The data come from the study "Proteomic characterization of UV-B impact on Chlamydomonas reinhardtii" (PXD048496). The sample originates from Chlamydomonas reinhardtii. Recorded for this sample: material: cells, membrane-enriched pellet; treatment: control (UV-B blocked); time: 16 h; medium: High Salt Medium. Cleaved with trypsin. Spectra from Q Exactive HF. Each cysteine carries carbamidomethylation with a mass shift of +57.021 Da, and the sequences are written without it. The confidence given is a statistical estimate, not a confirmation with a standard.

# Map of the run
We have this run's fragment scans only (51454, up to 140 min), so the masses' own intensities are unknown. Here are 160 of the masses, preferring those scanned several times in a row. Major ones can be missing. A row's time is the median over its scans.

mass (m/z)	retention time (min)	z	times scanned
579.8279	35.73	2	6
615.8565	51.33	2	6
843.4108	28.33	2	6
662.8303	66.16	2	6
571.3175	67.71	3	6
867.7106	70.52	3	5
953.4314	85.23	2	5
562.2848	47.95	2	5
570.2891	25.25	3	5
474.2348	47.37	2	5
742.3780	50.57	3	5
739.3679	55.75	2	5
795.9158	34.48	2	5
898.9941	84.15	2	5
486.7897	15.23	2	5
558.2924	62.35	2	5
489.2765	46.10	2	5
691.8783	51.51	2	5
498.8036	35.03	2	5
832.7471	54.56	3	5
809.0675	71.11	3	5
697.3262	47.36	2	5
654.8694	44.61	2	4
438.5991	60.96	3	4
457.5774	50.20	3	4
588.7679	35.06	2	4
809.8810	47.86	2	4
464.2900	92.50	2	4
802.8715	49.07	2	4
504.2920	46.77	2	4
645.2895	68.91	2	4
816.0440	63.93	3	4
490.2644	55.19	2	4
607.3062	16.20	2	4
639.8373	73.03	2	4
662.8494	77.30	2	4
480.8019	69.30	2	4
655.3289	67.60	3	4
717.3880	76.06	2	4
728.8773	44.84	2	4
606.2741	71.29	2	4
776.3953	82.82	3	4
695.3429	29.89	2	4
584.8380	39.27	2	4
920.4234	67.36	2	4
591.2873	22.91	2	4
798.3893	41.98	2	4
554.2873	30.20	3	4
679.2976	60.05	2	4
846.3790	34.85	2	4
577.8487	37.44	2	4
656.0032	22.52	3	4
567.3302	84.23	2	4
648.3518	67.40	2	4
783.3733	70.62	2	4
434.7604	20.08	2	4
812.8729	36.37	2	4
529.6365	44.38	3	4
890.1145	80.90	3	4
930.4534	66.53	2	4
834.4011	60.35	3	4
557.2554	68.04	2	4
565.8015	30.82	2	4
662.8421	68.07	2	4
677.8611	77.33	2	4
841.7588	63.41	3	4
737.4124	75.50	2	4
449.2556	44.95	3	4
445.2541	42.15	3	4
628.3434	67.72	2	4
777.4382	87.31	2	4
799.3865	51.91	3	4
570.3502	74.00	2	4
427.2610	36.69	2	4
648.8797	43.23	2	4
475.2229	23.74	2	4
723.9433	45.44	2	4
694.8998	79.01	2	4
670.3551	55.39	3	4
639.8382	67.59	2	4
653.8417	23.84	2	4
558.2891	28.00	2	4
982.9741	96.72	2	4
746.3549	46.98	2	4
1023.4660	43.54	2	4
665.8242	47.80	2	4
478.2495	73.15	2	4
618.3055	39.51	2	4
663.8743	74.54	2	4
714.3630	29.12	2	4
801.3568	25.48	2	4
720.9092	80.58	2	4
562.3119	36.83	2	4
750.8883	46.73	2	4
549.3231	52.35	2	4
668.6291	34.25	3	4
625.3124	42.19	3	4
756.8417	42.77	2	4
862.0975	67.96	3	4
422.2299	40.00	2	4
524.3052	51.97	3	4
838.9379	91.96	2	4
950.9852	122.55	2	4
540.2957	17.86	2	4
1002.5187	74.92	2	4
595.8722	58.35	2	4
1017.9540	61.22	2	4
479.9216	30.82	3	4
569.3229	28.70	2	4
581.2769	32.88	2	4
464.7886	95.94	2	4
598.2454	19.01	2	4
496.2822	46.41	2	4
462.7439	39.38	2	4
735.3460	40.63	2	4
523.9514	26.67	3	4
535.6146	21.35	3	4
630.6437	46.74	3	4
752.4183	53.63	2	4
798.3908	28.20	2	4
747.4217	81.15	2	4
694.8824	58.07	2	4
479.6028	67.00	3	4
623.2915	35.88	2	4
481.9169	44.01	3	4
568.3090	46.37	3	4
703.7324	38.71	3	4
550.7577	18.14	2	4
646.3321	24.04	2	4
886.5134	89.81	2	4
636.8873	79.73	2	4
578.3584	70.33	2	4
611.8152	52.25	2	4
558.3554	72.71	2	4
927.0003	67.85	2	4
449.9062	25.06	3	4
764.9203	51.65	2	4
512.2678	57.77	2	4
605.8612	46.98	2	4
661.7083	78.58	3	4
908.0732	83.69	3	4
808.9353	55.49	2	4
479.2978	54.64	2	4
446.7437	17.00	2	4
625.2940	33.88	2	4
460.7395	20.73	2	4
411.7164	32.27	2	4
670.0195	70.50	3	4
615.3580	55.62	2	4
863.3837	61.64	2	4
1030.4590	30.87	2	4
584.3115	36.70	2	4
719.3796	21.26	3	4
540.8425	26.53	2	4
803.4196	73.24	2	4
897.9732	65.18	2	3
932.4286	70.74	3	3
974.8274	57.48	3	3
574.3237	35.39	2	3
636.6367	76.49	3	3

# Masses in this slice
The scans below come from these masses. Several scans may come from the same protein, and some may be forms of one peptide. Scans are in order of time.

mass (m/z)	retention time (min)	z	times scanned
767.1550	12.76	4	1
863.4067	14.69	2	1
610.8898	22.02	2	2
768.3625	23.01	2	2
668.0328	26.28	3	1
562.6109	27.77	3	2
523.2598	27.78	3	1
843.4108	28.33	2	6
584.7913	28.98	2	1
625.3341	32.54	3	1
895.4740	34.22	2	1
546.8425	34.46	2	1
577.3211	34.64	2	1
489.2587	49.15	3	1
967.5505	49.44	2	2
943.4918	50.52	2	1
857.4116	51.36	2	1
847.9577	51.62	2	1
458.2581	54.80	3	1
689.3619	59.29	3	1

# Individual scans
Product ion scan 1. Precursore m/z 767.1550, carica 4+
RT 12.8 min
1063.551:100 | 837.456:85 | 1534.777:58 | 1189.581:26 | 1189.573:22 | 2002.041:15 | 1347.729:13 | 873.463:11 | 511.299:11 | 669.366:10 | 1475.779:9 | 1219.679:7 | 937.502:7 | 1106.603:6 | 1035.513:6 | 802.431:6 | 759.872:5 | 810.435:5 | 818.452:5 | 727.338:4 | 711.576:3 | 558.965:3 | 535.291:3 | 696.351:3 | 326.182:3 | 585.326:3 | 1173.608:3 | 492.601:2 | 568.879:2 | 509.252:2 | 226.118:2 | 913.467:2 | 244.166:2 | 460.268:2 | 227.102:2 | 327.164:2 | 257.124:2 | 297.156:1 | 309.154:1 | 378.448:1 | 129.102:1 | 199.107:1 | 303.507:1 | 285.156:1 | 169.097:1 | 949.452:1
Peptide: KEQAKPQPAQLQQQAAQQPEPASAPAPAR at M+1 - almost certain, 99%
Protein: Uncharacterized protein (CHLRE_07g329000v5, A8IHE9)
What each peak is:
m/z 169.10: int(PA)
m/z 199.11: int(PE-CO)
m/z 226.12: int(PQ)
m/z 227.10: int(PE)
m/z 257.12: int(QQ)
m/z 297.16: int(QPA)
m/z 326.18: y3-NH3
m/z 327.16: int(PASA)
m/z 492.60: b13³⁺
m/z 511.30: y5
m/z 535.29: b14³⁺
m/z 558.97: b15³⁺
m/z 585.33: b5
m/z 669.37: y7
m/z 802.43: b14²⁺
m/z 810.44: b7
m/z 837.46: y9
m/z 873.46: b16²⁺
m/z 937.50: b17²⁺
m/z 1035.51: y20-NH3²⁺
m/z 1063.55: y11
m/z 1106.60: b10
m/z 1173.61: y12-H2O
m/z 1219.68: b11
m/z 1347.73: b12
m/z 1475.78: b13
m/z 2002.04: b18

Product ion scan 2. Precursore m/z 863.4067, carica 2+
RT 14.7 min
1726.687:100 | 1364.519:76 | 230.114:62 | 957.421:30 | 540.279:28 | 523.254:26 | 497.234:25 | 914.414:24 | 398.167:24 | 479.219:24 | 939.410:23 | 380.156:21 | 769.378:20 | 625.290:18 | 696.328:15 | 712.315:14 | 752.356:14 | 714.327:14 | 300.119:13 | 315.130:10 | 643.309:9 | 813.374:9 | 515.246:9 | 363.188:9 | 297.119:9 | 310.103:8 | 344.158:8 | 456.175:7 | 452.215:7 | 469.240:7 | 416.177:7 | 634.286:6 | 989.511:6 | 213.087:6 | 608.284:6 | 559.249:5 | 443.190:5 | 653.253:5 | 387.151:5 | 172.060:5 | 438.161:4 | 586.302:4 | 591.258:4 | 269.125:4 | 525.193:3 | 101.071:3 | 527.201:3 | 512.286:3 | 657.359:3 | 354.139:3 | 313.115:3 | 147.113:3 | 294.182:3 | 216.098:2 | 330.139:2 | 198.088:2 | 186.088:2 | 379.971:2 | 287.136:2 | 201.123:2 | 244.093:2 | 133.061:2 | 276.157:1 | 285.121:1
Peptide: EGQTVQADQPLTNNPN - almost certain, 99%
Protein: Cytochrome f (petA, P23577)
What each peak is:
m/z 101.07: imm(Q)
m/z 133.06: y1
m/z 213.09: y2-NH3
m/z 230.11: y2
m/z 287.14: a3
m/z 297.12: b3-H2O
m/z 315.13: b3
m/z 330.14: int(TNN)
m/z 344.16: y3
m/z 398.17: b4-H2O
m/z 416.18: b4
m/z 443.19: int(QADQ)
m/z 497.23: b5-H2O
m/z 515.25: b5
m/z 540.28: int(PLTNN)
m/z 559.25: y5
m/z 625.29: b6-H2O
m/z 643.31: b6
m/z 696.33: b7-H2O
m/z 752.36: y7-NH3
m/z 769.38: y7
m/z 939.41: b9-H2O
m/z 957.42: b9

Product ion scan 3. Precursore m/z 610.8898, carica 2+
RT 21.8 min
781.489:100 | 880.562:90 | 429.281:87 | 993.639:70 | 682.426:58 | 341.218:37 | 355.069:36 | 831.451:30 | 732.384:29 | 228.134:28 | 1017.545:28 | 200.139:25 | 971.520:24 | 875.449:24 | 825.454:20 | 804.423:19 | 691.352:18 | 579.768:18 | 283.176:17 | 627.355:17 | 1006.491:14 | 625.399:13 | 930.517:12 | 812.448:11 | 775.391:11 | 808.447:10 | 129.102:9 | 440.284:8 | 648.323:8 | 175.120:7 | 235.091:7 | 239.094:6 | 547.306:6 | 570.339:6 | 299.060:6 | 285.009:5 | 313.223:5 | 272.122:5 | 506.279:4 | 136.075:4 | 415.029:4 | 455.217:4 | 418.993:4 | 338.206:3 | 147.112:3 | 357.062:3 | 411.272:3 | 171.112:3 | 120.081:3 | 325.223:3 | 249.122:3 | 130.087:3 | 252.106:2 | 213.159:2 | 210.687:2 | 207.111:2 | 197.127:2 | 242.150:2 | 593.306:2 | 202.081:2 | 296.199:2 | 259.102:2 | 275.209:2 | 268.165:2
Peptide: NILVVGPVPGKK - almost certain, 99%
Protein: Cytochrome f (petA, P23577)
What each peak is:
m/z 129.10: y1-H2O
m/z 130.09: y1-NH3
m/z 147.11: y1
m/z 197.13: int(PV)
m/z 200.14: a2
m/z 213.16: int(LV)
m/z 228.13: b2
m/z 275.21: y2
m/z 283.18: int(PGK)
m/z 313.22: a3
m/z 341.22: b3
m/z 411.27: y4-H2O
m/z 429.28: y4
m/z 440.28: b4
m/z 625.40: y6
m/z 682.43: y7
m/z 781.49: y8
m/z 880.56: y9
m/z 993.64: y10

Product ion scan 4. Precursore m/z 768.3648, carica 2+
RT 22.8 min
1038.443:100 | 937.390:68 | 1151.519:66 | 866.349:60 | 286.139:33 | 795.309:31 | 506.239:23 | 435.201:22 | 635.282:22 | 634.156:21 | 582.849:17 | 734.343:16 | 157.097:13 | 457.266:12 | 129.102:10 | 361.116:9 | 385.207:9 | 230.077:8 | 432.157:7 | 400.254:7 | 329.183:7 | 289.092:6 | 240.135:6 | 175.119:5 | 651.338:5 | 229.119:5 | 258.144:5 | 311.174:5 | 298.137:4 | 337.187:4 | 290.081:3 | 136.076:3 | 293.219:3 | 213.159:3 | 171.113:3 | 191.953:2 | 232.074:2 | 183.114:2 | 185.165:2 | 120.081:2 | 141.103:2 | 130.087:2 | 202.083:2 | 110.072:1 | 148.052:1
Peptide: GVEVLTAACEACQK - almost certain, 99%
Protein: S1 motif domain-containing protein (CHLRE_12g490000v5, A0A2K3D261)
What each peak is:
m/z 129.10: a2
m/z 130.09: y1-NH3
m/z 157.10: b2
m/z 185.17: int(VL-CO)
m/z 213.16: int(VL)
m/z 229.12: int(VE)
m/z 232.07: int(AC)
m/z 258.14: a3
m/z 286.14: b3
m/z 290.08: int(CE)
m/z 361.12: int(ACE)
m/z 385.21: b4
m/z 432.16: int(AACE)
m/z 435.20: y3
m/z 506.24: y4
m/z 635.28: y5
m/z 795.31: y6
m/z 866.35: y7
m/z 937.39: y8
m/z 1038.44: y9
m/z 1151.52: y10

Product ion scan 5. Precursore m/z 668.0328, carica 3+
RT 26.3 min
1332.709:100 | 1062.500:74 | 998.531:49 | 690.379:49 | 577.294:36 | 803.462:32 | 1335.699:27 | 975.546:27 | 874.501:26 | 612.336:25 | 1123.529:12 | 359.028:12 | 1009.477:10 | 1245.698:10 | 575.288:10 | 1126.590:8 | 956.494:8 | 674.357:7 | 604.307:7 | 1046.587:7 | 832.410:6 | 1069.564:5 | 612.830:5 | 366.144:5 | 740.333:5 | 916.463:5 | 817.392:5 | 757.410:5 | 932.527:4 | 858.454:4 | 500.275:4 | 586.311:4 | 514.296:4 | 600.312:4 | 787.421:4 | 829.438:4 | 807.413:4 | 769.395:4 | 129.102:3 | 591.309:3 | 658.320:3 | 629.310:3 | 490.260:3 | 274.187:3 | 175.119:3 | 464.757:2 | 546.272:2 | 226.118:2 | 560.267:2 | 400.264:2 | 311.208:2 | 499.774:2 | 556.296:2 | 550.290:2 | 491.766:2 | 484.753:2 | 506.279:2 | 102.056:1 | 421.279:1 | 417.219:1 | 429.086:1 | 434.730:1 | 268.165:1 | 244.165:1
Peptide: KLEEEKGAAATALLSSEVR - almost certain, 99%
Protein: S1 motif domain-containing protein (CHLRE_12g490000v5, A0A2K3D261)
What each peak is:
m/z 102.06: imm(E)
m/z 175.12: y1
m/z 274.19: y2
m/z 434.73: b8-NH3²⁺
m/z 490.26: y4
m/z 500.28: b4
m/z 560.27: y5-NH3
m/z 577.29: y5
m/z 591.31: b12-H2O²⁺
m/z 600.31: b12²⁺
m/z 629.31: b5
m/z 690.38: y6
m/z 757.41: b6
m/z 803.46: y7
m/z 874.50: y8
m/z 975.55: y9
m/z 1046.59: y10
Apparently also in the isolation window: IPGAPNLVAASGGGR (2+, m/z 668.87): b3 268.17, y7 575.29, y8 674.36, y11 998.53, y13 1126.59

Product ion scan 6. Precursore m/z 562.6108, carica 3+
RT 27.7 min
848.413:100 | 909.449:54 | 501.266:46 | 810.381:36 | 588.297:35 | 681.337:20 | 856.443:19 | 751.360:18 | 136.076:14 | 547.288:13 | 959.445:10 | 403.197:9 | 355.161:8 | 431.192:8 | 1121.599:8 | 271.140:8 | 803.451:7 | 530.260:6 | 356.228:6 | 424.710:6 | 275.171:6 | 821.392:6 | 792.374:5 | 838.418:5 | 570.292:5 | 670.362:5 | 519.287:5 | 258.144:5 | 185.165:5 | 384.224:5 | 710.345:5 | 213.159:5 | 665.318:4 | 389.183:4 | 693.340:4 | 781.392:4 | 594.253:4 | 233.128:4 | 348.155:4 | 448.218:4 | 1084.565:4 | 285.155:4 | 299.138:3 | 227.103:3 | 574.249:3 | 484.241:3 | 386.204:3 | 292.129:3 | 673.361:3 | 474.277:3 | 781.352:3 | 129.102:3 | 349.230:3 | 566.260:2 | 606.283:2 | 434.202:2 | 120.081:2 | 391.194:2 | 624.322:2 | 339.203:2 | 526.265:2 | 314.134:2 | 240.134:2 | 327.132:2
Peptide: VGNLYYQPYSPEQK - almost certain, 99%
Protein: Cytochrome f (petA, P23577)
What each peak is:
m/z 129.10: a2
m/z 136.08: imm(Y)
m/z 227.10: int(PE)
m/z 258.14: y2-NH3
m/z 271.14: b3
m/z 275.17: y2
m/z 285.16: int(GNL)
m/z 292.13: int(YQ)
m/z 299.14: int(YY-CO)
m/z 314.13: int(SPE)
m/z 327.13: int(YY)
m/z 348.16: int(PYS)
m/z 355.16: int(PEQ)
m/z 356.23: a4
m/z 384.22: b4
m/z 386.20: y3-H2O
m/z 389.18: int(YQP)
m/z 424.71: y7²⁺
m/z 448.22: int(GNLY)
m/z 484.24: y4-NH3
m/z 501.27: y4
m/z 530.26: b5-NH3
m/z 547.29: b5
m/z 570.29: y5-H2O
m/z 574.25: int(PYSPE)
m/z 588.30: y5
m/z 710.35: b6
m/z 751.36: y6
m/z 848.41: y7
m/z 959.45: y8-NH3

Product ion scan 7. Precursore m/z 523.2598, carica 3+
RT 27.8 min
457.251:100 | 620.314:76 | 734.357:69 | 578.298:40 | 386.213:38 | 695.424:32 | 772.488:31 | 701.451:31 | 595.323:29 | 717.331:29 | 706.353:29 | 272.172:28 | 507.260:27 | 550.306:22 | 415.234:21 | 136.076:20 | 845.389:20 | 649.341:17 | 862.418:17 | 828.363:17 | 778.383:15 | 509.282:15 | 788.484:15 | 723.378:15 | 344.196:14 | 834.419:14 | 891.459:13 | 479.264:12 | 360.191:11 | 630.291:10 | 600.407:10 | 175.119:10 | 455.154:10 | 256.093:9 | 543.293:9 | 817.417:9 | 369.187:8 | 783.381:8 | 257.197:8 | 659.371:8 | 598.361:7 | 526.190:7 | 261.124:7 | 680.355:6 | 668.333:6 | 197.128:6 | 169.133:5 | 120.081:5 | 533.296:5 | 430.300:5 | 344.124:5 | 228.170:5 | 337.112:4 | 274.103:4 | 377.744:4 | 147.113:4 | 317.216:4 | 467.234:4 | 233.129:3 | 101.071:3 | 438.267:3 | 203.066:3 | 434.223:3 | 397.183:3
Peptide: YPVFAQQNYANPR - almost certain, 99%
Protein: Cytochrome f (petA, P23577)
What each peak is:
m/z 101.07: imm(Q)
m/z 120.08: imm(F)
m/z 136.08: imm(Y)
m/z 169.13: int(PV-CO)
m/z 175.12: y1
m/z 197.13: int(PV)
m/z 233.13: a2
m/z 261.12: b2
m/z 272.17: y2
m/z 344.20: int(PVF)
m/z 360.19: b3
m/z 369.19: y3-NH3
m/z 386.21: y3
m/z 415.23: int(PVFA)
m/z 457.25: y4
m/z 479.26: a4
m/z 507.26: b4
m/z 543.29: int(PVFAQ)
m/z 550.31: a5
m/z 578.30: b5
m/z 620.31: y5
m/z 706.35: b6
m/z 717.33: y6-NH3
m/z 734.36: y6
m/z 834.42: b7
m/z 845.39: y7-NH3
m/z 862.42: y7

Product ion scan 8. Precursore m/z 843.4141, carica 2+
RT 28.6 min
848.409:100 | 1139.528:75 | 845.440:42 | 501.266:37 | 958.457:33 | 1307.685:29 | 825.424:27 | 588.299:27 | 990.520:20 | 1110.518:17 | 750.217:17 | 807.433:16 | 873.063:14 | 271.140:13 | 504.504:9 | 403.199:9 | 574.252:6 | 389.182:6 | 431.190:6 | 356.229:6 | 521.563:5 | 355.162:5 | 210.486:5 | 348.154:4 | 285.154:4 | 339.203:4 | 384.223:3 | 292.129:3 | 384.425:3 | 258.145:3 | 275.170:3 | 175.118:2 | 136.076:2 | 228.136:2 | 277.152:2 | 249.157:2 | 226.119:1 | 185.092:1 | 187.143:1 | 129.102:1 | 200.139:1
The same neutral mass as scan 6, at another charge. The peaks in common include that scan's b3, b4, y2, y4, y5 and y7.
Peptide: VGNLYYQPYSPEQK - almost certain, 99%
Protein: Cytochrome f (petA, P23577)
What each peak is:
m/z 129.10: a2
m/z 136.08: imm(Y)
m/z 185.09: int(SP)
m/z 226.12: int(QP)
m/z 249.16: int(LY-CO)
m/z 258.15: y2-NH3
m/z 271.14: b3
m/z 275.17: y2
m/z 277.15: int(LY)
m/z 285.15: int(GNL)
m/z 292.13: int(YQ)
m/z 348.15: int(PYS)
m/z 355.16: int(PEQ)
m/z 356.23: a4
m/z 384.22: b4
m/z 389.18: int(YQP)
m/z 501.27: y4
m/z 574.25: int(PYSPE)
m/z 588.30: y5
m/z 848.41: y7
m/z 958.46: y8-H2O
m/z 1139.53: y9

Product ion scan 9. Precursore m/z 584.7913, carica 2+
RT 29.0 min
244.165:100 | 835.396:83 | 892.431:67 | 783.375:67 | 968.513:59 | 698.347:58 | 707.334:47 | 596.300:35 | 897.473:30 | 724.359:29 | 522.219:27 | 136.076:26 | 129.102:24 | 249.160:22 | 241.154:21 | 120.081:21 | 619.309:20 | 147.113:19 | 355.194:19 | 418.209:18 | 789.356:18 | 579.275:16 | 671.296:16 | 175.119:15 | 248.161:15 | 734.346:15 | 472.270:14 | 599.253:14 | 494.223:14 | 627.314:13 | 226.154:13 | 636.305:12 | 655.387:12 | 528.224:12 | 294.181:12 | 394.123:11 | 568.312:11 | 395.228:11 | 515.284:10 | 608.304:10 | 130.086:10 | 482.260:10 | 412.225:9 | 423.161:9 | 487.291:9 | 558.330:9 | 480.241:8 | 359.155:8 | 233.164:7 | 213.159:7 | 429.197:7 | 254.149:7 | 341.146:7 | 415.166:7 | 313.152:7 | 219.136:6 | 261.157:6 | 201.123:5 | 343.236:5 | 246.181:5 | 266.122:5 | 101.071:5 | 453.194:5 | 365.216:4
Peptide: LYGHAFDAFK - almost certain, 99%
Protein: S1 motif domain-containing protein (CHLRE_12g490000v5, A0A2K3D261)
What each peak is:
m/z 120.08: imm(F)
m/z 129.10: y1-H2O
m/z 130.09: y1-NH3
m/z 136.08: imm(Y)
m/z 147.11: y1
m/z 249.16: a2
m/z 266.12: int(GHA)
m/z 294.18: y2
m/z 365.22: y3
m/z 418.21: y7²⁺
m/z 429.20: b8-H2O²⁺
m/z 480.24: y4
m/z 627.31: y5
m/z 698.35: y6
m/z 835.40: y7
m/z 892.43: y8

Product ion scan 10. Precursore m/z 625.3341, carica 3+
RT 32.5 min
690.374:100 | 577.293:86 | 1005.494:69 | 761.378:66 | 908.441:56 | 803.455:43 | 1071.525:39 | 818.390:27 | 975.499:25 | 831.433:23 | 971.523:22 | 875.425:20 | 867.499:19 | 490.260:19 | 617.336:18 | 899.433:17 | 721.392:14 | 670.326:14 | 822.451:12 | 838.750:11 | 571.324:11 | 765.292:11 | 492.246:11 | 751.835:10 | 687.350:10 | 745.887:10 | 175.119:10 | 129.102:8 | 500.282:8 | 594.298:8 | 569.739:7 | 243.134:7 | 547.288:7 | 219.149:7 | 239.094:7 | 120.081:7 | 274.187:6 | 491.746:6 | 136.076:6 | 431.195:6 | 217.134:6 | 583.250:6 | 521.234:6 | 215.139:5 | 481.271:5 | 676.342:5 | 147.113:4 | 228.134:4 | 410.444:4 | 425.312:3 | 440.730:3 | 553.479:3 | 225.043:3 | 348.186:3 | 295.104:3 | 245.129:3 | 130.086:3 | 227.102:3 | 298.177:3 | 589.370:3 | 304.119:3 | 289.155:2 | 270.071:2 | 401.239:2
Compared with scan 5, the neutral mass is about 128.10 Da lighter. The peaks in common include scan 5's y1, y2, y4, y5, y6 and y7.
Peptide: LEEEKGAAATALLSSEVR - highly likely, 90%
Protein: S1 motif domain-containing protein (CHLRE_12g490000v5, A0A2K3D261)
What each peak is:
m/z 175.12: y1
m/z 215.14: a2
m/z 243.13: b2
m/z 274.19: y2
m/z 289.16: y5²⁺
m/z 401.24: int(LLSS)
m/z 490.26: y4
m/z 491.75: b10-H2O²⁺
m/z 577.29: y5
m/z 690.37: y6
m/z 803.46: y7
m/z 899.43: b9
m/z 1071.53: b11
Apparently also in the isolation window: FVPFADVQSNK (2+, m/z 626.32): y1 147.11, y3 348.19, y7 761.38, y8 908.44, y9 1005.49

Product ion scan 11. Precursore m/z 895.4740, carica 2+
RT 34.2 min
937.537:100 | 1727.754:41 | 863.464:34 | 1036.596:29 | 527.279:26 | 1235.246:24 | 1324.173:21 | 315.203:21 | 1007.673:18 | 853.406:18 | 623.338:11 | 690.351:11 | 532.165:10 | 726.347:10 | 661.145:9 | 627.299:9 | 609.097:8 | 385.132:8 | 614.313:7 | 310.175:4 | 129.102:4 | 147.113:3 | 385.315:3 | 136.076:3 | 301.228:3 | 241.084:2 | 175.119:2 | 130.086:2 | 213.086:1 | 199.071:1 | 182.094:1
Peptide: KYSEM[Oxidation]VVPILSPDPAK - highly likely, 90%
Protein: Cytochrome f (petA, P23577)
What each peak is:
m/z 129.10: y1-H2O
m/z 130.09: y1-NH3
m/z 136.08: imm(Y)
m/z 147.11: y1
m/z 213.09: int(PD)
m/z 315.20: y3
m/z 527.28: y5
m/z 614.31: y6
m/z 623.34: b11-H2O²⁺
m/z 853.41: b7
m/z 937.54: y9
m/z 1036.60: y10

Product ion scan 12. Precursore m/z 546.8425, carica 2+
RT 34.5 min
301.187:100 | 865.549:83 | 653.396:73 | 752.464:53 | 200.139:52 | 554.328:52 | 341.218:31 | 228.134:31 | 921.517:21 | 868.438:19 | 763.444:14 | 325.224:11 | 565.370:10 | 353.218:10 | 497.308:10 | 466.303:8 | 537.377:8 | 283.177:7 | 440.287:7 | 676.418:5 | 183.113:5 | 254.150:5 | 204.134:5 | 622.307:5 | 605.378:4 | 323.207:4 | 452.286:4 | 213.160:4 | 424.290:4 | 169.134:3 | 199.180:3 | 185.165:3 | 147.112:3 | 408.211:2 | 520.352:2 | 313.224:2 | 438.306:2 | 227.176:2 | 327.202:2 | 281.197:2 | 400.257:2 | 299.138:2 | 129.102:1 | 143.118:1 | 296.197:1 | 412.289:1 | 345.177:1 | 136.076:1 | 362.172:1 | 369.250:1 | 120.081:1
Compared with scan 3, this peptide measures about 128.09 Da lighter. Shared peaks include that scan's b2, b3, b4 and y1. Moved by the same mass: scan 3's y4 to 301.19 (y3 here), y6 to 497.31 (y5 here), y7 to 554.33 (y6 here), y8 to 653.40 (y7 here), y9 to 752.46 (y8 here).
Peptide: NILVVGPVPGK - almost certain, 99%
Protein: Cytochrome f (petA, P23577)
What each peak is:
m/z 129.10: y1-H2O
m/z 147.11: y1
m/z 185.17: int(LV-CO)
m/z 199.18: int(IL-CO)
m/z 200.14: a2
m/z 204.13: y2
m/z 213.16: int(LV)
m/z 227.18: int(IL)
m/z 228.13: b2
m/z 254.15: int(VGP)
m/z 283.18: y3-H2O
m/z 301.19: y3
m/z 313.22: a3
m/z 323.21: b3-H2O
m/z 327.20: y7²⁺
m/z 341.22: b3
m/z 353.22: int(VVGP)
m/z 369.25: int(LVVG)
m/z 400.26: y4
m/z 412.29: a4
m/z 440.29: b4
m/z 497.31: y5
m/z 554.33: y6
m/z 653.40: y7
m/z 752.46: y8
m/z 865.55: y9

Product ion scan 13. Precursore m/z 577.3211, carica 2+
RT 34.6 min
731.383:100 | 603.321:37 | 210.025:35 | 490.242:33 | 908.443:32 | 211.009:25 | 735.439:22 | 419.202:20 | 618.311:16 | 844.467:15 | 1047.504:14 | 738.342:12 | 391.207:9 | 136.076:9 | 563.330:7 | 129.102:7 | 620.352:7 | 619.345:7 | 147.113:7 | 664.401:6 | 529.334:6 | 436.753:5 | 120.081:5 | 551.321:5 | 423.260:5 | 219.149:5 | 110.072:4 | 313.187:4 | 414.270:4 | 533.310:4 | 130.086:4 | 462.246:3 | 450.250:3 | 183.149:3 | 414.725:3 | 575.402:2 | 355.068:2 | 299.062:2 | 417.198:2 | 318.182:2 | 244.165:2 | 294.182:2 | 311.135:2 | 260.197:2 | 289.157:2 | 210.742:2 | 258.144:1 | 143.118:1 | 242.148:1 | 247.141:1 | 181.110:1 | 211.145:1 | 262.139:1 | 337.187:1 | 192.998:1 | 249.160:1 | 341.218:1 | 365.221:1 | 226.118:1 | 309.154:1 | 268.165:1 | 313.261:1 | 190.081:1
Peptide: [Gln->pyro-Glu]-QVAHALQLYK - almost certain, 99%
Protein: Uncharacterized protein (CHLRE_14g625750v5, A0A2K3CYB4)
What each peak is:
m/z 110.07: imm(H)
m/z 129.10: y1-H2O
m/z 130.09: y1-NH3
m/z 136.08: imm(Y)
m/z 147.11: y1
m/z 242.15: int(LQ)
m/z 313.19: int(ALQ)
m/z 391.21: a4
m/z 419.20: b4
m/z 423.26: y3
m/z 436.75: y7²⁺
m/z 462.25: a5
m/z 490.24: b5
m/z 533.31: y4-H2O
m/z 551.32: y4
m/z 603.32: b6
m/z 664.40: y5
m/z 731.38: b7
m/z 735.44: y6
m/z 844.47: b8

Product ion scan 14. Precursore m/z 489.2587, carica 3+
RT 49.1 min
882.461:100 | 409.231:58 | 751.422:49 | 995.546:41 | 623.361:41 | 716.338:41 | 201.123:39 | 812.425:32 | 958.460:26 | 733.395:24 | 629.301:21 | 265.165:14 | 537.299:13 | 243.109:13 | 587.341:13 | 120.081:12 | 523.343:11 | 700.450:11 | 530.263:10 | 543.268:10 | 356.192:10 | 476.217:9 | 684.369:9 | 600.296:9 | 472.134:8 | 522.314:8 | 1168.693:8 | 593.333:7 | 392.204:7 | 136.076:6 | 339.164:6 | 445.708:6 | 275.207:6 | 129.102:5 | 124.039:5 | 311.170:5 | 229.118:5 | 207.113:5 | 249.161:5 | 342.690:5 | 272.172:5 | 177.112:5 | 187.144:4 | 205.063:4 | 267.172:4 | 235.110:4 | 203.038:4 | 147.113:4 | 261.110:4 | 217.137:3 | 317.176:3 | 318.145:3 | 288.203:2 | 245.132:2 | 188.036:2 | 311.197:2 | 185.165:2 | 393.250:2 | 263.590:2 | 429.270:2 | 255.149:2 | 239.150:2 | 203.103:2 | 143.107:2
Peptide: DINQIMQTLPHR - almost certain, 98%
Protein: 3-hydroxyacyl-[acyl-carrier-protein] dehydratase (CHLRE_03g208050v5, A0A2K3DYV4)
What each peak is:
m/z 201.12: a2
m/z 217.14: int(IM-CO)
m/z 229.12: b2
m/z 243.11: int(NQ)
m/z 245.13: int(IM)
m/z 356.19: int(INQ)
m/z 392.20: y3-NH3
m/z 409.23: y3
m/z 522.31: y4
m/z 623.36: y5
m/z 751.42: y6
m/z 882.46: y7
m/z 995.55: y8

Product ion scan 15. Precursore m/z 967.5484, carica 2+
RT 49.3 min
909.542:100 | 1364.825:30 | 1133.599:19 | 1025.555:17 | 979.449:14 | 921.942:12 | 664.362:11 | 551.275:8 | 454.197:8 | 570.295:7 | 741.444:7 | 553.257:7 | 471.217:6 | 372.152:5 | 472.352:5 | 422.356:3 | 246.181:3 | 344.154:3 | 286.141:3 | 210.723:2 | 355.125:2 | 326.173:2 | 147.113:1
Peptide: ANGEVVVDKIPAGPDLIVK - highly likely, 90%
Protein: Cytochrome f (petA, P23577)
What each peak is:
m/z 147.11: y1
m/z 246.18: y2
m/z 286.14: int(GEV)
m/z 326.17: int(PDL)
m/z 344.15: a4
m/z 355.13: b4-NH3
m/z 372.15: b4
m/z 454.20: b5-NH3
m/z 471.22: b5
m/z 472.35: y4
m/z 553.26: b6-NH3
m/z 570.30: b6
m/z 741.44: y7
m/z 909.54: y9
m/z 1025.56: b10
m/z 1364.83: y13

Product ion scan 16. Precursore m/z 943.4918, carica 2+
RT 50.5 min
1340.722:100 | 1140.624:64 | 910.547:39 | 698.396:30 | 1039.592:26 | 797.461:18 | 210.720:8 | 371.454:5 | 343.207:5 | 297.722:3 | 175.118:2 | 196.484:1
Peptide: VGGFGQAETEIVLQNPAR - highly likely, 90%
Protein: Cytochrome f (petA, P23577)
What each peak is:
m/z 175.12: y1
m/z 343.21: y3
m/z 698.40: y6
m/z 797.46: y7
m/z 910.55: y8
m/z 1039.59: y9
m/z 1140.62: y10
m/z 1340.72: y12

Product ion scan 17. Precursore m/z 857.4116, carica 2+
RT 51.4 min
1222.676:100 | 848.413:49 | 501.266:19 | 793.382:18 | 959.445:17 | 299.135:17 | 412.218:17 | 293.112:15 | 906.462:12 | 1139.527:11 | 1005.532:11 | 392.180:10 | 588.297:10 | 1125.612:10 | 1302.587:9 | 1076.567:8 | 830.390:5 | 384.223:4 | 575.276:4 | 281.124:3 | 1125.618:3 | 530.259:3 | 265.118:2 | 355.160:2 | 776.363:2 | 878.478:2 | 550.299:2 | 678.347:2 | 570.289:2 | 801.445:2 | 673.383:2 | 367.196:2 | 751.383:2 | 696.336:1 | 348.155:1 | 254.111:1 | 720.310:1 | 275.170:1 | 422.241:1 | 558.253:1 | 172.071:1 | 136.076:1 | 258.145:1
Against scan 8, this peptide measures about 28.00 Da heavier. Recurring here: scan 8's y2, y4, y5, y7 and y9. Moved by the same mass: that scan's b3 to 299.14, b4 to 412.22.
Peptide: [Formyl]-VGNLYYQPYSPEQK - highly likely, 85%; anything else - less likely, 15%
Protein: Cytochrome f (petA, P23577)
What each peak is:
m/z 136.08: imm(Y)
m/z 172.07: int(GN)
m/z 258.15: y2-NH3
m/z 275.17: y2
m/z 281.12: b3-H2O
m/z 299.14: b3
m/z 348.16: int(PYS)
m/z 355.16: int(PEQ)
m/z 384.22: a4
m/z 412.22: b4
m/z 501.27: y4
m/z 558.25: b5-NH3
m/z 570.29: y5-H2O
m/z 575.28: b5
m/z 588.30: y5
m/z 848.41: y7
m/z 959.45: y8-NH3
m/z 1139.53: y9
m/z 1302.59: y10

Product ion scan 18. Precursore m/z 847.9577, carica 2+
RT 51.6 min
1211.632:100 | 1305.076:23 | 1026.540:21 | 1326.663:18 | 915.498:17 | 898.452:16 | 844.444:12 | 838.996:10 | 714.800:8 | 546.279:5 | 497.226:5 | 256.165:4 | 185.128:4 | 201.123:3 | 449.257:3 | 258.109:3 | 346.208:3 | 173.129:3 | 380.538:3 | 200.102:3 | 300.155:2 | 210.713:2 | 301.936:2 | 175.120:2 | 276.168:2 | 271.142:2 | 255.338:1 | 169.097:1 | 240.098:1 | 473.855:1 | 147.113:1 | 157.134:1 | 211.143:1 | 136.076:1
Peptide: ALALDPAQAEAGEALVR - highly likely, 90%
Protein: Uncharacterized protein (CHLRE_12g493550v5, A0A2K3D1T8)
What each peak is:
m/z 157.13: a2
m/z 169.10: int(PA)
m/z 175.12: y1
m/z 185.13: b2
m/z 200.10: int(AQ)
m/z 240.10: int(EAG-H2O)
m/z 256.17: b3
m/z 258.11: int(EAG)
m/z 271.14: int(AQA)
m/z 300.16: int(ALD)
m/z 844.44: y8
m/z 898.45: y9-NH3
m/z 915.50: y9
m/z 1026.54: y10-NH3
m/z 1211.63: y12
m/z 1326.66: y13

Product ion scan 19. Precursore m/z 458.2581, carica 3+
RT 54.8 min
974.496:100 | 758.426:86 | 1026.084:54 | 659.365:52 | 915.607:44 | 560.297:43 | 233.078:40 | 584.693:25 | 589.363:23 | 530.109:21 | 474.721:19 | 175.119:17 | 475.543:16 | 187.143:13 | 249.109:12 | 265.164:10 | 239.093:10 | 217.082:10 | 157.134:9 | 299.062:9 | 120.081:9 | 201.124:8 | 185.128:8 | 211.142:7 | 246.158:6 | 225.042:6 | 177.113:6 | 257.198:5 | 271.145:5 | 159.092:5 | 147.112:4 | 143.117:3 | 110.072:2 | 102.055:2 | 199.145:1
Peptide: LATLSEVVTHFR - almost certain, 99%
Protein: Uncharacterized protein (CHLRE_16g675400v5, A0A2K3CVF7)
What each peak is:
m/z 102.06: imm(E)
m/z 110.07: imm(H)
m/z 120.08: imm(F)
m/z 157.13: a2
m/z 175.12: y1
m/z 185.13: b2
m/z 199.15: int(VV)
m/z 201.12: int(LS)
m/z 217.08: int(SE)
m/z 560.30: y4
m/z 659.37: y5
m/z 758.43: y6
m/z 974.50: y8

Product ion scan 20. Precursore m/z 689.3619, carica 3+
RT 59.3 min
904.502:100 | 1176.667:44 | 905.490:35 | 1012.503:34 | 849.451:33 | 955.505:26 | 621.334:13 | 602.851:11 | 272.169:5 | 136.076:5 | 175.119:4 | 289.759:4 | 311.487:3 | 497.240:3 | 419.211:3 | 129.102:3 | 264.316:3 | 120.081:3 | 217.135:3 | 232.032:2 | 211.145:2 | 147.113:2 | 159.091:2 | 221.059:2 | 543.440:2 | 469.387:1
Peptide: ILRVPM[Oxidation]DNVYEVFTTPR - highly likely, 90%
Protein: Uncharacterized protein (CHLRE_14g625750v5, A0A2K3CYB4)
What each peak is:
m/z 120.08: imm(F)
m/z 136.08: imm(Y)
m/z 175.12: y1
m/z 272.17: y2
m/z 621.33: y5
m/z 849.45: y7
m/z 955.51: b8
m/z 1012.50: y8

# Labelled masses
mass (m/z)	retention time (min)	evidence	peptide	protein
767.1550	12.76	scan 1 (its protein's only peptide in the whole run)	KEQAKPQPAQLQQQAAQQPEPASAPAPAR at M+1	Uncharacterized protein (A8IHE9) (rests on one peptide)
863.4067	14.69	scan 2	EGQTVQADQPLTNNPN	petA
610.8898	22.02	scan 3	NILVVGPVPGKK	petA
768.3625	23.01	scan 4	GVEVLTAACEACQK	S1 motif domain-containing protein (A0A2K3D261)
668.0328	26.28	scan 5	KLEEEKGAAATALLSSEVR	S1 motif domain-containing protein (A0A2K3D261)
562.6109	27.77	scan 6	VGNLYYQPYSPEQK	petA
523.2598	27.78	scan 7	YPVFAQQNYANPR	petA
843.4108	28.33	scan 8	VGNLYYQPYSPEQK	petA
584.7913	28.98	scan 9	LYGHAFDAFK	S1 motif domain-containing protein (A0A2K3D261)
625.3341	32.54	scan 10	LEEEKGAAATALLSSEVR	S1 motif domain-containing protein (A0A2K3D261)
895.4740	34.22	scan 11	KYSEM[Oxidation]VVPILSPDPAK	petA
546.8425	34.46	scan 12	NILVVGPVPGK	petA
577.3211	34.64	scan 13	[Gln->pyro-Glu]-QVAHALQLYK	Uncharacterized protein (A0A2K3CYB4)
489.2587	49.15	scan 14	DINQIMQTLPHR	3-hydroxyacyl-[acyl-carrier-protein] dehydratase (A0A2K3DYV4)
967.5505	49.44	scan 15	ANGEVVVDKIPAGPDLIVK	petA
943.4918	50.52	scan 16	VGGFGQAETEIVLQNPAR	petA
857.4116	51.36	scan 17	[Formyl]-VGNLYYQPYSPEQK	petA
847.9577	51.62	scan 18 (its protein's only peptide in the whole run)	ALALDPAQAEAGEALVR	Uncharacterized protein (A0A2K3D1T8) (rests on one peptide)
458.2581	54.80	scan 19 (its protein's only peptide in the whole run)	LATLSEVVTHFR	Uncharacterized protein (A0A2K3CVF7) (rests on one peptide)
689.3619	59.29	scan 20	ILRVPM[Oxidation]DNVYEVFTTPR	Uncharacterized protein (A0A2K3CYB4)

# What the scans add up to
- Scans 2, 3, 6, 7, 8, 11, 12, 15, 16 and 17: 8 peptides of Cytochrome f (petA, P23577). These scans cover residues 32-44, 128-168 and 230-282 of its 317 residues.
- Scans 4, 5, 9 and 10: 4 peptides of S1 motif domain-containing protein (CHLRE_12g490000v5, A0A2K3D261). These scans cover residues 138-147, 160-178 and 252-265 of its 333 residues.
- Scans 13 and 20: 2 peptides of Uncharacterized protein (CHLRE_14g625750v5, A0A2K3CYB4). These scans cover residues 126-142 and 160-169 of its 332 residues.